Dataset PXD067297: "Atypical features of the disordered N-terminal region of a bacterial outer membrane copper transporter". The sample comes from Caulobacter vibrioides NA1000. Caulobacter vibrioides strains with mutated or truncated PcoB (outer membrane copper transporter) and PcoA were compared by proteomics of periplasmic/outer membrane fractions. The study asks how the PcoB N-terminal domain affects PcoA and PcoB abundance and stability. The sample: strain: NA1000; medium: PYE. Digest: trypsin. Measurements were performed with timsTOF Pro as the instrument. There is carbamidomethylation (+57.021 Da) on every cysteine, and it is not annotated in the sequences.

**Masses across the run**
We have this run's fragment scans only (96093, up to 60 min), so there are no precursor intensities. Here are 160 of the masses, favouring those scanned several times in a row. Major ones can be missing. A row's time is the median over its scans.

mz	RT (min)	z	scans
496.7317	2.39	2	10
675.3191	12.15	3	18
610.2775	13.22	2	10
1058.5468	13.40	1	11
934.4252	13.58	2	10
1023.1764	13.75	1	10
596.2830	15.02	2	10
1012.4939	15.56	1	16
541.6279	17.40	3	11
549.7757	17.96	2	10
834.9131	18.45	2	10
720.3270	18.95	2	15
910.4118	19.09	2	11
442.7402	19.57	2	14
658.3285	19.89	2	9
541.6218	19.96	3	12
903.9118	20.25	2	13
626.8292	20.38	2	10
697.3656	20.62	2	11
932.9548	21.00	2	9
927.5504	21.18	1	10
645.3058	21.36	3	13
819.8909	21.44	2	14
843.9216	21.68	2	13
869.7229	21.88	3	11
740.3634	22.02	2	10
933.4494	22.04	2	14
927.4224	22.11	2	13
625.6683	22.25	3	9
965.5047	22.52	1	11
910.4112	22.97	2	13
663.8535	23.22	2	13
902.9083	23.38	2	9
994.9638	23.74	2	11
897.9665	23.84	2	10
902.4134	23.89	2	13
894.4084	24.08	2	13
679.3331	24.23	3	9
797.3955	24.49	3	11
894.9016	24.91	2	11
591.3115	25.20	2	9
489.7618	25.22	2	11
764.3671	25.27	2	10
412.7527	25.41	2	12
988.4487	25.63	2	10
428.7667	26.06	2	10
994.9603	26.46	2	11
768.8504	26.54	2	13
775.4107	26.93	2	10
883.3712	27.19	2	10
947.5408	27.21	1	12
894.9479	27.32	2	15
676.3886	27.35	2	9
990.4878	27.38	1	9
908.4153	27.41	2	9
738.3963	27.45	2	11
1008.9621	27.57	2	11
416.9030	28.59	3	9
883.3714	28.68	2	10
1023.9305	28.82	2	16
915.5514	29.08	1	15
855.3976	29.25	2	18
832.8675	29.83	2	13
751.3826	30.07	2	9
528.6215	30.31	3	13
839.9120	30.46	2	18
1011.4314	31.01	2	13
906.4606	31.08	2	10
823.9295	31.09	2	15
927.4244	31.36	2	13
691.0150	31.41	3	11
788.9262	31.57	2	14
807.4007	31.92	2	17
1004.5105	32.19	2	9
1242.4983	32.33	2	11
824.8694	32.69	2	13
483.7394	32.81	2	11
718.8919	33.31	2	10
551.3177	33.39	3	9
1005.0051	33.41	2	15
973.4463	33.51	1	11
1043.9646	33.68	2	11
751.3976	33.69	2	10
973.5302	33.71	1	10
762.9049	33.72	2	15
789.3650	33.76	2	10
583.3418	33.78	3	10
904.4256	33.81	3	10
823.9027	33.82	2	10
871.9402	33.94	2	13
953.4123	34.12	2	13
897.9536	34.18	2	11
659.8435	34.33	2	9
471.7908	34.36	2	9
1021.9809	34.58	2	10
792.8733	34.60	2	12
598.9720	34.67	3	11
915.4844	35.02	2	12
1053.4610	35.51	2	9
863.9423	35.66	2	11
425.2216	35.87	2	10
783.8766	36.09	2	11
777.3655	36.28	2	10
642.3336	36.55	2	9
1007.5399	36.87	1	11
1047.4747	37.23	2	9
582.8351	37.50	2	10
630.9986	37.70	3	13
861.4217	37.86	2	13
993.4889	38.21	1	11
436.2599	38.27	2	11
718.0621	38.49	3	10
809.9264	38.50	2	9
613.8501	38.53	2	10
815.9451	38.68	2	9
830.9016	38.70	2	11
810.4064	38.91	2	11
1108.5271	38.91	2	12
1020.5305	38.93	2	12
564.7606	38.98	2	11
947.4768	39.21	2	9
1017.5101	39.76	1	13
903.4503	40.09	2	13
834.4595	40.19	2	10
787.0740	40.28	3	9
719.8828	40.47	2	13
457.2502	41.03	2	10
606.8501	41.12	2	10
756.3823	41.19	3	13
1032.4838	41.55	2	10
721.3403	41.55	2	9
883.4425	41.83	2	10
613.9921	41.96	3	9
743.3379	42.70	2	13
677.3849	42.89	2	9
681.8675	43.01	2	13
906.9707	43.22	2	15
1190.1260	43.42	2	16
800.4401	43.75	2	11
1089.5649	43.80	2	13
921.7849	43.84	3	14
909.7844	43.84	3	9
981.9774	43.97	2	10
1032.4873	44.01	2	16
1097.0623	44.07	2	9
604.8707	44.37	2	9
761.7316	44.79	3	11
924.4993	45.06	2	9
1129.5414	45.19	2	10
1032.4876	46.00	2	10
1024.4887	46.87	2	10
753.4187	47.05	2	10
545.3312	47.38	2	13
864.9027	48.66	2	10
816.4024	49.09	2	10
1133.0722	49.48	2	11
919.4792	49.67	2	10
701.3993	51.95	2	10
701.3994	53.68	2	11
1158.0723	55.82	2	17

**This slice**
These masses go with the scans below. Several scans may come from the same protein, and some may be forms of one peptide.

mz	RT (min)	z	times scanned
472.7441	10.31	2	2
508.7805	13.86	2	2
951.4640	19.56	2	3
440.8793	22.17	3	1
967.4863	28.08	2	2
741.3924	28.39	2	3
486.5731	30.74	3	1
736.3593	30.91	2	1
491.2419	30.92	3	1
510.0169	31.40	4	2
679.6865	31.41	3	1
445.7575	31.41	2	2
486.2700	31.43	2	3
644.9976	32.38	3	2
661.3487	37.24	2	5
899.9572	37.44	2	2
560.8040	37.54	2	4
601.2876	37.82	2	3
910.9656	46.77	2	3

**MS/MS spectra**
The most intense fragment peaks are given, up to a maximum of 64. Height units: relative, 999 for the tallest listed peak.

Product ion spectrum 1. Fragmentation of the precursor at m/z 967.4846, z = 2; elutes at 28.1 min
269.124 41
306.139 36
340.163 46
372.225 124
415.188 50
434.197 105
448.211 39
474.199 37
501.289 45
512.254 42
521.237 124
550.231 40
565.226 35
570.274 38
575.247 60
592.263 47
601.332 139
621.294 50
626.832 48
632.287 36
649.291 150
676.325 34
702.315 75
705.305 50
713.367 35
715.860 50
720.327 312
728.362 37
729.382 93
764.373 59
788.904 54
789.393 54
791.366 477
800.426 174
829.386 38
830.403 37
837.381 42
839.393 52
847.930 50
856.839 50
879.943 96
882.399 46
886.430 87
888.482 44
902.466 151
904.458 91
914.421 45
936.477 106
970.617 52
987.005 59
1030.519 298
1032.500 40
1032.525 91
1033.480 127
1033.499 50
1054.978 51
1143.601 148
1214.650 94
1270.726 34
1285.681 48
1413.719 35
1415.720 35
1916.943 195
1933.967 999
Candidate peptides: no confident match

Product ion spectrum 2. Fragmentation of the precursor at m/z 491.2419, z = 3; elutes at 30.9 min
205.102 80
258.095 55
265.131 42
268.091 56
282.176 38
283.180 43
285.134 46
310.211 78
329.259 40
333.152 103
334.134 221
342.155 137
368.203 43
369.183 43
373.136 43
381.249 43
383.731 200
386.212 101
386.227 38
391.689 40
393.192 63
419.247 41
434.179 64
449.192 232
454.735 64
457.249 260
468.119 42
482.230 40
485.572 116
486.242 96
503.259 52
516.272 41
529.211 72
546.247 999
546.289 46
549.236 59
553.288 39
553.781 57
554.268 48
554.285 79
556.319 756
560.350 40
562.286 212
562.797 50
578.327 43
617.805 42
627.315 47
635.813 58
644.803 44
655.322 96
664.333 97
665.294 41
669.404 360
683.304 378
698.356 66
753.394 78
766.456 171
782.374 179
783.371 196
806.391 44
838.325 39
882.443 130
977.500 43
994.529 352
Candidate peptides:
1) GSGFELVVHPCNR: 99%
From: LacI-family transcriptional regulator (CCNA_01556, A0A0H3C7Q7)
Annotated peaks:
m/z 546.247: y4
m/z 683.304: y5
m/z 994.529: y8
m/z 449.192: y3
m/z 562.286: y9(2+)
m/z 782.374: y6
m/z 342.155: y5(2+)
m/z 664.333: y11(2+)
m/z 655.322: y11-H2O(2+)
m/z 454.735: b9-H2O(2+)
m/z 503.259: b10-H2O(2+)
m/z 977.500: y8-NH3
m/z 391.689: y6(2+)

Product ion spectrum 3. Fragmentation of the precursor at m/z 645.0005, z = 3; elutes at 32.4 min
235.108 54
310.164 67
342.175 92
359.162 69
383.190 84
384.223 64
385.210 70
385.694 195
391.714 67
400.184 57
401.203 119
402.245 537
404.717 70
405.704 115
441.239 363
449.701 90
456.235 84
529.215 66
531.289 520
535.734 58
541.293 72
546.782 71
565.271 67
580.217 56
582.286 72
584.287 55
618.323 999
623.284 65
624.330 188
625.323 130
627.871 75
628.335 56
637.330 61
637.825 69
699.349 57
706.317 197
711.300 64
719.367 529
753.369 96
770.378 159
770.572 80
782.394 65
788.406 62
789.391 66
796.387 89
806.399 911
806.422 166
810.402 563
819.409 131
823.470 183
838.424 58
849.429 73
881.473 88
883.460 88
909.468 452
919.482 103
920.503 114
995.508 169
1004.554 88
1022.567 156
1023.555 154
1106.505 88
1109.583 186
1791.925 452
Candidate peptides: not identified

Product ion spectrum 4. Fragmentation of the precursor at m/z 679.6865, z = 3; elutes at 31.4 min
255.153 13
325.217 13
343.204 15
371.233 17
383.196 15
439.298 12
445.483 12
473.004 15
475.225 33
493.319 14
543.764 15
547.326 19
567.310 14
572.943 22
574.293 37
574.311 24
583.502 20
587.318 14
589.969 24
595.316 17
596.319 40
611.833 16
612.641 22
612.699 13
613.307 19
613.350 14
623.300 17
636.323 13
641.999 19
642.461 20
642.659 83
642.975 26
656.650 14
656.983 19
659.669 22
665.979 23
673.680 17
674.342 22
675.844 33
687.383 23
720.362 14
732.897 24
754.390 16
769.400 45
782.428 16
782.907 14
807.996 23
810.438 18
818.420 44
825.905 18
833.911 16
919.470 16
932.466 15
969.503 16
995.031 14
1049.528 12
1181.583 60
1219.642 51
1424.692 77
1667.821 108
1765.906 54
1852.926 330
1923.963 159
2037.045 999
Candidate peptides:
1) IASVELDKPEHMIVGQDR: 99%
From: LacI-family transcriptional regulator (CCNA_01556, A0A0H3C7Q7)
Annotated peaks:
m/z 2037.045: precursor
m/z 1852.926: y16
m/z 1923.963: y17
m/z 1424.692: y12
m/z 1181.583: y10
m/z 1765.906: y15
m/z 1219.642: b11
m/z 769.400: y13(2+)
m/z 818.420: y7
m/z 574.293: y5
m/z 675.844: b12(2+)
m/z 475.225: y4
m/z 687.383: y6
m/z 810.438: b15(2+)
m/z 371.233: b4
m/z 673.680: precursor-H2O(3+)
m/z 833.911: y14(2+)
m/z 613.350: b6

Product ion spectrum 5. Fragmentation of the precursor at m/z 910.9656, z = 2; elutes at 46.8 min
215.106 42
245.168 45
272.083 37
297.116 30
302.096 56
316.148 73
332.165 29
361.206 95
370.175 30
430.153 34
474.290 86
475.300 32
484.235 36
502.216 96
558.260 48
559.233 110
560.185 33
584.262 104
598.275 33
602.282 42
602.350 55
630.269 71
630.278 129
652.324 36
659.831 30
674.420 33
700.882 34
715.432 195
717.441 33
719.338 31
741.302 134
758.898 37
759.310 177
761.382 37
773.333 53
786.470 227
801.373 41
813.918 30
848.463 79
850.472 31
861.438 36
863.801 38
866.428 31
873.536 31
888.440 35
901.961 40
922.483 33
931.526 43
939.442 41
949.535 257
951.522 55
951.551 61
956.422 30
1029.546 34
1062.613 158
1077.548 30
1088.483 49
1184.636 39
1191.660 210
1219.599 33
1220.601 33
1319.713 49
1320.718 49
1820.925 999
Candidate peptides:
1) VTDADGAELYALQIVDK: 99%
From: Uncharacterized protein (CCNA_03773, A0A0H3CFW6)
Annotated peaks:
m/z 1820.925: precursor
m/z 949.535: y8
m/z 786.470: y7
m/z 1191.660: y10
m/z 715.432: y6
m/z 759.310: b8
m/z 1062.613: y9
m/z 741.302: b8-H2O
m/z 559.233: b6
m/z 502.216: b5
m/z 361.206: y3
m/z 474.290: y4
m/z 316.148: b3
m/z 630.269: b7
m/z 302.096: DAD internal
m/z 602.350: y5
m/z 1088.483: b11-H2O
m/z 1319.713: y12
m/z 1320.718: y12 iso1
m/z 931.526: y8-H2O
m/z 901.961: precursor-H2O(2+)
m/z 861.438: y16(2+)
m/z 1219.599: b12
m/z 1220.601: b12 iso1

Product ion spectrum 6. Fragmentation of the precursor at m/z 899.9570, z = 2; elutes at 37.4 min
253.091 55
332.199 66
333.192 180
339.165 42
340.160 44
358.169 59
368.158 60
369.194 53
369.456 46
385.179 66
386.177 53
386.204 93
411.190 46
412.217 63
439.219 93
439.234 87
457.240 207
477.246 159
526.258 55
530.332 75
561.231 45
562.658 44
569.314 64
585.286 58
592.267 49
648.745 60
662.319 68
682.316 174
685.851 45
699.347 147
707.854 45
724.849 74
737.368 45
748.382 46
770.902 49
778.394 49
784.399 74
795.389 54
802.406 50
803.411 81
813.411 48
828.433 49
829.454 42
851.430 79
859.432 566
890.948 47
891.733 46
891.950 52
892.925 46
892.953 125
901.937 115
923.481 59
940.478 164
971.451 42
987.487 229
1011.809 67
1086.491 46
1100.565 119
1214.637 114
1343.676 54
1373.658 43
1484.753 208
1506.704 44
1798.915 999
Candidate peptides:
1) GSVAAAQNLQGPLDGSWK: 99%
From: Uncharacterized protein (CCNA_03773, A0A0H3CFW6)
Annotated peaks:
m/z 1798.915: precursor
m/z 859.432: y8
m/z 987.487: y9
m/z 1484.753: y14
m/z 457.240: b6
m/z 333.192: y2
m/z 682.316: b8-NH3
m/z 940.478: b10
m/z 477.246: y4
m/z 699.347: b8
m/z 1100.565: y10
m/z 1214.637: y11
m/z 386.204: b5
m/z 439.234: b6-H2O
m/z 784.399: y7-H2O
m/z 795.389: b9-NH3
m/z 802.406: y7
m/z 592.267: y5
m/z 778.394: y15(2+)
m/z 890.948: precursor-H2O(2+)

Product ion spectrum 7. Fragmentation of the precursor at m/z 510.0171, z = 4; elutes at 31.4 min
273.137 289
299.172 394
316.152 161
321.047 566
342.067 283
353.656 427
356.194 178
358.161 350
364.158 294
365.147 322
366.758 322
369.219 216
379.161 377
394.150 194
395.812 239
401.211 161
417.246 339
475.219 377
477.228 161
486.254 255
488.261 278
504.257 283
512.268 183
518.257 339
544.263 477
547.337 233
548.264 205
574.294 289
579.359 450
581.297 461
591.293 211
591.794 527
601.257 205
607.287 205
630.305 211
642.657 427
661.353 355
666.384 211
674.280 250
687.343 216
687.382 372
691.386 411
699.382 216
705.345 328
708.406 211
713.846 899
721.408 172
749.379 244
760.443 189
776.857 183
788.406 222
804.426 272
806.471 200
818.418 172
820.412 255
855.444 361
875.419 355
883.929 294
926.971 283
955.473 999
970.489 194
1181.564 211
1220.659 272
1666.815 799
The same neutral mass as scan 4, in a different charge state and at about the same time. Recurring here: that scan's y4, y5, y6, y7 and y10.
Candidate peptides:
1) IASVELDKPEHMIVGQDR: 90%
From: LacI-family transcriptional regulator (CCNA_01556, A0A0H3C7Q7)
Annotated peaks:
m/z 955.473: y8
m/z 1666.815: y14
m/z 475.219: y4
m/z 687.382: y6
m/z 574.294: y5
m/z 926.971: y16(2+)
m/z 591.293: y10(2+)
m/z 1181.564: y10
m/z 818.418: y7

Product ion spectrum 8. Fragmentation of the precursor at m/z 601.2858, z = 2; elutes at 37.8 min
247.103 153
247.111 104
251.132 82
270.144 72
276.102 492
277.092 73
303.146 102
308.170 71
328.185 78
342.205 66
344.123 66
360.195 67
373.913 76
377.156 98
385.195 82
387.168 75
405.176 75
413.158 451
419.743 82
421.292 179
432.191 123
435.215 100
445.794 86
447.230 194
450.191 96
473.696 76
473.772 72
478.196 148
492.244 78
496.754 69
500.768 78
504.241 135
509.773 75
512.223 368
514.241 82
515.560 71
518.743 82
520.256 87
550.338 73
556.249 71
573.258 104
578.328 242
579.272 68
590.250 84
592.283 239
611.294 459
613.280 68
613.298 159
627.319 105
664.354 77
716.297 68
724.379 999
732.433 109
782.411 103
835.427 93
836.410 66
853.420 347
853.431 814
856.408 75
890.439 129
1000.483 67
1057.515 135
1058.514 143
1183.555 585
Against scan 2, this peptide measures about 270.15 Da lighter. Shifted by that mass: that scan's y4 to 276.102 (y2 here), y5 to 413.158 (y3 here), y6 to 512.223 (y4 here), y8 to 724.379 (y6 here).
Candidate peptides:
1) GSGFELVVHPC: 99%
From: LacI-family transcriptional regulator (CCNA_01556, A0A0H3C7Q7)
Annotated peaks:
m/z 724.379: y6
m/z 276.102: y2
m/z 611.294: y5
m/z 413.158: y3
m/z 512.223: y4
m/z 853.420: y7
m/z 592.283: precursor-H2O(2+)
m/z 478.196: b5
m/z 1058.514: y9 iso1
m/z 1057.515: y9
m/z 573.258: b6-H2O
m/z 835.427: y7-H2O
m/z 520.256: y9-H2O(2+)
m/z 1000.483: y8

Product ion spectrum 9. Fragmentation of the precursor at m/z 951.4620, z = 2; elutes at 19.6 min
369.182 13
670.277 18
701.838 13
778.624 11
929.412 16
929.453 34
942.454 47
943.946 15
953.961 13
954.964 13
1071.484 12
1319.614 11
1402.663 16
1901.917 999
Candidate peptides:
1) TPSTIPEESETGVEGGRR: 60%
From: LacI-family transcriptional regulator (CCNA_01556, A0A0H3C7Q7), if the peptide is right
Annotated peaks:
m/z 1901.917: precursor
m/z 942.454: b9
m/z 1402.663: y13
m/z 369.182: b4-H2O
m/z 701.838: y13(2+)
m/z 1071.484: b10

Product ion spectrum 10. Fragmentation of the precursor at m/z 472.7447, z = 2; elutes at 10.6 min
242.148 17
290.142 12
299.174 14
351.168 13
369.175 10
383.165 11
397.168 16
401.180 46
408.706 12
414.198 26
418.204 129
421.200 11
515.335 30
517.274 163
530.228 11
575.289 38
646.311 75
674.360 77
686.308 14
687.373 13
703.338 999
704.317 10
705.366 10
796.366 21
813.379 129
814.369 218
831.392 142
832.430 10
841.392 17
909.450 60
Candidate peptides:
1) LQGEVQDR: 99%
From: TolA protein (tolA, A0A0H3CD06)
Annotated peaks:
m/z 703.338: y6
m/z 814.369: y7-NH3
m/z 517.274: y4
m/z 831.392: y7
m/z 418.204: y3
m/z 813.379: y7-H2O
m/z 646.311: y5
m/z 401.180: y3-NH3
m/z 414.198: QGEV internal
m/z 242.148: b2
m/z 686.308: y6-NH3
m/z 299.174: b3
m/z 290.142: y2

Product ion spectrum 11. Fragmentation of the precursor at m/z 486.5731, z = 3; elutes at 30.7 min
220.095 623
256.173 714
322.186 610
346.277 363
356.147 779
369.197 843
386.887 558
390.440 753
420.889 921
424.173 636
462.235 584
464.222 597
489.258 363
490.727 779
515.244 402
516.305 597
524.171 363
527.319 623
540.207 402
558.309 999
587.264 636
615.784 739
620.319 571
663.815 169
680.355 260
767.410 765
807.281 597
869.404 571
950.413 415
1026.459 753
Candidate peptides: unassigned

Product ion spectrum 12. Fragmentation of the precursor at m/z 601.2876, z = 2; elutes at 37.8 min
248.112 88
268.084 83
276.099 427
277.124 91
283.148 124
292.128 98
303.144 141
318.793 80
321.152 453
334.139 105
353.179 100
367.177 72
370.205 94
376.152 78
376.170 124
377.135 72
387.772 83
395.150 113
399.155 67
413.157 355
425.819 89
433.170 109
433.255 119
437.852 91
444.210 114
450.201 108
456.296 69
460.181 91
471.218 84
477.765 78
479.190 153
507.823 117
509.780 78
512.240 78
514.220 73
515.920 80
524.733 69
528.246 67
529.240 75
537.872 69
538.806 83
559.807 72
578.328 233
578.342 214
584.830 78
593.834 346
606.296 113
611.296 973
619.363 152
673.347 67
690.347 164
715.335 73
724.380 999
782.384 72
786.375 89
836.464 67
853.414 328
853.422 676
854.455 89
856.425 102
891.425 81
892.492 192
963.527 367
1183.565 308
Same precursor as scan 8 and at about the same time. Shared peaks include scan 8's y2, y3, y5, y6 and y7.
Candidate peptides:
1) GSGFELVVHPC: 99%
From: LacI-family transcriptional regulator (CCNA_01556, A0A0H3C7Q7)
Annotated peaks:
m/z 724.380: y6
m/z 611.296: y5
m/z 853.422: y7
m/z 276.099: y2
m/z 413.157: y3
m/z 690.347: b7
m/z 433.255: VVHP internal
m/z 395.150: y3-H2O
m/z 334.139: GFE internal
m/z 292.128: SGF internal
m/z 460.181: b5-H2O

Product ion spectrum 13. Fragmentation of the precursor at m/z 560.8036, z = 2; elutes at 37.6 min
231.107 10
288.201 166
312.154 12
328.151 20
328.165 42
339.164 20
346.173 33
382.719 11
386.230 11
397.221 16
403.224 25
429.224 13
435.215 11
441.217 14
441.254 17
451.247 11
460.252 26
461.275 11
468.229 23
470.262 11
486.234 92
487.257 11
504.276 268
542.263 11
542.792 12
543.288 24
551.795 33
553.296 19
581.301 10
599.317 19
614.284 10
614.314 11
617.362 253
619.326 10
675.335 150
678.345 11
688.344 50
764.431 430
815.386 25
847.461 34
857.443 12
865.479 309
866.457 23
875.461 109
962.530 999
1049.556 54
Candidate peptides:
1) ASPTFLTDIR: 99%
From: LacI-family transcriptional regulator (CCNA_01556, A0A0H3C7Q7)
Annotated peaks:
m/z 962.530: y8
m/z 764.431: y6
m/z 865.479: y7
m/z 504.276: y4
m/z 617.362: y5
m/z 288.201: y2
m/z 675.335: PTFLTD internal
m/z 486.234: b5-H2O
m/z 1049.556: y9
m/z 847.461: y7-H2O
m/z 551.795: precursor-H2O(2+)
m/z 403.224: y3
m/z 815.386: b8-H2O
m/z 339.164: b4-H2O
m/z 599.317: b6-H2O
m/z 382.719: y6(2+)
m/z 487.257: y4-NH3

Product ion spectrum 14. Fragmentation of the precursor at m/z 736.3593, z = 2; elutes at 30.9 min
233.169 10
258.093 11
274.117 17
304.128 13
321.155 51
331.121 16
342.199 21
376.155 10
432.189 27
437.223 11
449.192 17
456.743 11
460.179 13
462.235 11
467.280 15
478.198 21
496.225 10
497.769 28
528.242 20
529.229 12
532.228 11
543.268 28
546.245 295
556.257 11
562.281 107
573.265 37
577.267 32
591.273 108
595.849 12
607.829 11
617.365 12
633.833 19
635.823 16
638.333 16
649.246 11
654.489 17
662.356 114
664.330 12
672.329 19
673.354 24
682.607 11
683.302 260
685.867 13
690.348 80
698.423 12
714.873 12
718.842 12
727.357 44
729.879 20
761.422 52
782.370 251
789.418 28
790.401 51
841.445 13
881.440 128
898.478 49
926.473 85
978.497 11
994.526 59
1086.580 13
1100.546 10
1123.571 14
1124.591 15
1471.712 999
The same neutral mass as scan 2, at another charge and at about the same time. The peaks in common include that scan's y3, y4, y5, y6, y8, y9(2+) and y11(2+).
Candidate peptides:
1) GSGFELVVHPCNR: 99%
From: LacI-family transcriptional regulator (CCNA_01556, A0A0H3C7Q7)
Annotated peaks:
m/z 1471.712: precursor
m/z 546.245: y4
m/z 683.302: y5
m/z 782.370: y6
m/z 881.440: y7
m/z 591.273: b6
m/z 562.281: y9(2+)
m/z 926.473: b9
m/z 690.348: b7
m/z 994.526: y8
m/z 761.422: a8
m/z 898.478: a9
m/z 727.357: precursor-H2O(2+)
m/z 573.265: b6-H2O
m/z 789.418: b8
m/z 497.769: y8(2+)
m/z 478.198: b5
m/z 672.329: b7-H2O
m/z 449.192: y3
m/z 635.823: y10(2+)
m/z 1123.571: y9
m/z 460.179: b5-H2O
m/z 664.330: y11(2+)
m/z 258.093: PC internal

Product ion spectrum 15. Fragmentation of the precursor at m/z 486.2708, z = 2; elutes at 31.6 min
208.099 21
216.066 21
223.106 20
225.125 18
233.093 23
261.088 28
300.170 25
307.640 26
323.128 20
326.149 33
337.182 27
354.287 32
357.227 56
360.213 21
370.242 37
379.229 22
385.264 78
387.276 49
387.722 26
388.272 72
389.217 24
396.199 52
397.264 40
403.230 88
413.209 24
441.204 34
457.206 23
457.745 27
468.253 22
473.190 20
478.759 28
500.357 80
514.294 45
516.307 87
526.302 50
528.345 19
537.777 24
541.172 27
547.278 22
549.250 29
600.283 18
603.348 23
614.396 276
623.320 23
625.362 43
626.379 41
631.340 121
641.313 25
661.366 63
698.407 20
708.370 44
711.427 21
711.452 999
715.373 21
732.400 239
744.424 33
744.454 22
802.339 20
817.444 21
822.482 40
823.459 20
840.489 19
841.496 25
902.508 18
Candidate peptides:
1) MEPNLVIR: 99%
From: LacI-family transcriptional regulator (CCNA_01556, A0A0H3C7Q7)
Annotated peaks:
m/z 711.452: y6
m/z 614.396: y5
m/z 500.357: y4
m/z 387.276: y3
m/z 822.482: y7-H2O
m/z 370.242: y3-NH3
m/z 261.088: b2
m/z 233.093: a2
m/z 823.459: y7-NH3
m/z 840.489: y7

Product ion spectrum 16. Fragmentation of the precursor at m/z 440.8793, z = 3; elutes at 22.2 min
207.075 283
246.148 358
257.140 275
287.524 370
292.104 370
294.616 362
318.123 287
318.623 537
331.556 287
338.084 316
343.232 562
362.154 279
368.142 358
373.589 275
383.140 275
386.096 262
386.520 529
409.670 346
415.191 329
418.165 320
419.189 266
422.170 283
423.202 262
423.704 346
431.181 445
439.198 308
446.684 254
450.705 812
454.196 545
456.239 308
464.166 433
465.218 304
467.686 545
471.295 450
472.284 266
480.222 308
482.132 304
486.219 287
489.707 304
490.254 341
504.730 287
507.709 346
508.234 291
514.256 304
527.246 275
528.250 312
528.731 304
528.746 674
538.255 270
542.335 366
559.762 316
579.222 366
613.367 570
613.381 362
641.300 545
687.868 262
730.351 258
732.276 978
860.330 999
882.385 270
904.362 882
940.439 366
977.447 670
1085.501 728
Candidate peptides: no confident match

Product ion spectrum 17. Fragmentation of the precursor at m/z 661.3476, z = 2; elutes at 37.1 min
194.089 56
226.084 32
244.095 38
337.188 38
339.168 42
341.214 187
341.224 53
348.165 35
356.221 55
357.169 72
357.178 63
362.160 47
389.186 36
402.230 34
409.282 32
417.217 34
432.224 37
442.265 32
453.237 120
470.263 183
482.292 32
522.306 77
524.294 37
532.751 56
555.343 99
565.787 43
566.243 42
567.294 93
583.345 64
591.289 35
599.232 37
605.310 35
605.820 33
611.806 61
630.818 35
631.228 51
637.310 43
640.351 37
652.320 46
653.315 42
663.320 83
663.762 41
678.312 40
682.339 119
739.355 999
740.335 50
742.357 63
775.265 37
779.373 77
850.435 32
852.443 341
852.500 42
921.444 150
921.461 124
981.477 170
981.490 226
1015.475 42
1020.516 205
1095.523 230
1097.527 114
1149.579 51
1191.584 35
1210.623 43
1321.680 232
Candidate peptides:
1) LLNEIGCAYIR: 99%
From: LacI-family transcriptional regulator (CCNA_01556, A0A0H3C7Q7)
Annotated peaks:
m/z 739.355: y6
m/z 852.443: y7
m/z 1095.523: y9
m/z 341.214: b3
m/z 470.263: b4
m/z 981.477: y8
m/z 453.237: b4-NH3
m/z 682.339: y5
m/z 522.306: y4
m/z 583.345: b5
m/z 357.178: LNE internal
m/z 339.168: LNE-H2O internal
m/z 1191.584: y10-NH3
m/z 442.265: a4

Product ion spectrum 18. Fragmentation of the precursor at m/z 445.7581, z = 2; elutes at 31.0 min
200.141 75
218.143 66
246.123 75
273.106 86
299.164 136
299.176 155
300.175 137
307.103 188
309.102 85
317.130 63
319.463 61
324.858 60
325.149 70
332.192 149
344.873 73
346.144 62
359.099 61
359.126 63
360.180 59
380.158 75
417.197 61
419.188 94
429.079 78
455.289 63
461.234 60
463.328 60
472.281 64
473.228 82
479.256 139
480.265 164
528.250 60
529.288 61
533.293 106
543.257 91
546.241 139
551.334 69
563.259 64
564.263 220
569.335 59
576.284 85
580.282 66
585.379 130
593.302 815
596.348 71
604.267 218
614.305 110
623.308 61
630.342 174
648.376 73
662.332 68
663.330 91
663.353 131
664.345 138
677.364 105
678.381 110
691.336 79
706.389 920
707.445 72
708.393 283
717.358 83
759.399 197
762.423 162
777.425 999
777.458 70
Candidate peptides:
1) IALNFNAK: 99%
From: TolA protein (tolA, A0A0H3CD06)
Annotated peaks:
m/z 777.425: y7
m/z 706.389: y6
m/z 593.302: y5
m/z 332.192: y3
m/z 479.256: y4
m/z 576.284: y5-NH3
m/z 200.141: y2-H2O

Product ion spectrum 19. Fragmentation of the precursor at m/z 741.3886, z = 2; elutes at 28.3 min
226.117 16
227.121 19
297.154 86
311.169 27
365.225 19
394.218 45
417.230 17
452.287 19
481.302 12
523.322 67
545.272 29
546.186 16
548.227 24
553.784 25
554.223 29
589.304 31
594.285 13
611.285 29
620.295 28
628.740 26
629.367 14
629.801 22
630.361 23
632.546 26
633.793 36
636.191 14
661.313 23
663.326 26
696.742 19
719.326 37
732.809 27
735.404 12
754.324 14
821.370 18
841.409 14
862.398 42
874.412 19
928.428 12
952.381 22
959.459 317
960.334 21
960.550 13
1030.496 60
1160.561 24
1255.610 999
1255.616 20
Candidate peptides:
1) ILPQAPPGYESPGR: 90%
From: Uncharacterized protein (CCNA_03773, A0A0H3CFW6)
Annotated peaks:
m/z 1255.610: y12
m/z 959.459: y9
m/z 297.154: PQA internal
m/z 523.322: b5
m/z 1030.496: y10
m/z 862.398: y8
m/z 545.272: y5
m/z 452.287: b4
m/z 226.117: PQ internal

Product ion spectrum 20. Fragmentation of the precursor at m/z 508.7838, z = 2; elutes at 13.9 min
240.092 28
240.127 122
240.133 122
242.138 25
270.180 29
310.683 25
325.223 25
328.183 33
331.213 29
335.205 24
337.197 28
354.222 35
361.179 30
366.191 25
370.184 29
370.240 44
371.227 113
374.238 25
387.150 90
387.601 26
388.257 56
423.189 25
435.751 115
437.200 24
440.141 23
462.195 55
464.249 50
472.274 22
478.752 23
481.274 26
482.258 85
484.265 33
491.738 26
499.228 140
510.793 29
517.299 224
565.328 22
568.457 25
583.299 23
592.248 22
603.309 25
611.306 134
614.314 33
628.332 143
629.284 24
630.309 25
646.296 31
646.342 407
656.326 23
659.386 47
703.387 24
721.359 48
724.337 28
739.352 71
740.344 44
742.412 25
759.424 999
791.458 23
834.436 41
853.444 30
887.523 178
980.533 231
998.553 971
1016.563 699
Candidate peptides:
1) EKLEEQIK: 99%
From: ATP synthase subunit b (atpF, Q9AB66)
Annotated peaks:
m/z 759.424: y6
m/z 1016.563: precursor
m/z 646.342: y5
m/z 517.299: y4
m/z 887.523: y7
m/z 628.332: y5-H2O
m/z 611.306: b5-H2O
m/z 240.133: b2-H2O
m/z 435.751: y7-NH3(2+)
m/z 371.227: b3
m/z 387.150: EEQ internal
m/z 482.258: b4-H2O
m/z 388.257: y3
m/z 740.344: b6-NH3
m/z 370.184: b6-H2O(2+)

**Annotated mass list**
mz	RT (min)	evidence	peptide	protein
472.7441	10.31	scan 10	LQGEVQDR	tolA
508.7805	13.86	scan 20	EKLEEQIK	atpF
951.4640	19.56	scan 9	TPSTIPEESETGVEGGRR (uncertain)	LacI-family transcriptional regulator (A0A0H3C7Q7), if the peptide is right
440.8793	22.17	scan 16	not assigned	-
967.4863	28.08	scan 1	not assigned	-
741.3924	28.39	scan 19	ILPQAPPGYESPGR	Uncharacterized protein (A0A0H3CFW6)
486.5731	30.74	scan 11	not assigned	-
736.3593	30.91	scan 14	GSGFELVVHPCNR	LacI-family transcriptional regulator (A0A0H3C7Q7)
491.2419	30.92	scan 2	GSGFELVVHPCNR	LacI-family transcriptional regulator (A0A0H3C7Q7)
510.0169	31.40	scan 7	IASVELDKPEHMIVGQDR	LacI-family transcriptional regulator (A0A0H3C7Q7)
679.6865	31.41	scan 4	IASVELDKPEHMIVGQDR	LacI-family transcriptional regulator (A0A0H3C7Q7)
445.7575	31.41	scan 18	IALNFNAK	tolA
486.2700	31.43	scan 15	MEPNLVIR	LacI-family transcriptional regulator (A0A0H3C7Q7)
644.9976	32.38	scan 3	not assigned	-
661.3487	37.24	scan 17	LLNEIGCAYIR	LacI-family transcriptional regulator (A0A0H3C7Q7)
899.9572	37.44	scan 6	GSVAAAQNLQGPLDGSWK	Uncharacterized protein (A0A0H3CFW6)
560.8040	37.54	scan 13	ASPTFLTDIR	LacI-family transcriptional regulator (A0A0H3C7Q7)
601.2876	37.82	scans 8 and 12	GSGFELVVHPC	LacI-family transcriptional regulator (A0A0H3C7Q7)
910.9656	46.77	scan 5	VTDADGAELYALQIVDK	Uncharacterized protein (A0A0H3CFW6)

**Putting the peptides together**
- Scans 2, 4, 7, 8, 12, 13, 14, 15 and 17: 6 peptides of LacI-family transcriptional regulator (CCNA_01556, A0A0H3C7Q7). These scans cover residues 110-132, 158-186 and 342-349 of its 357 residues. Scan 9 may belong here too.
- Scans 5, 6 and 19: 3 peptides of Uncharacterized protein (CCNA_03773, A0A0H3CFW6). These scans cover residues 191-225 and 303-316 of its 391 residues.
- Scans 10 and 18: 2 peptides of TolA protein (tolA, A0A0H3CD06). These scans cover residues 179-186 and 258-265 of its 270 residues.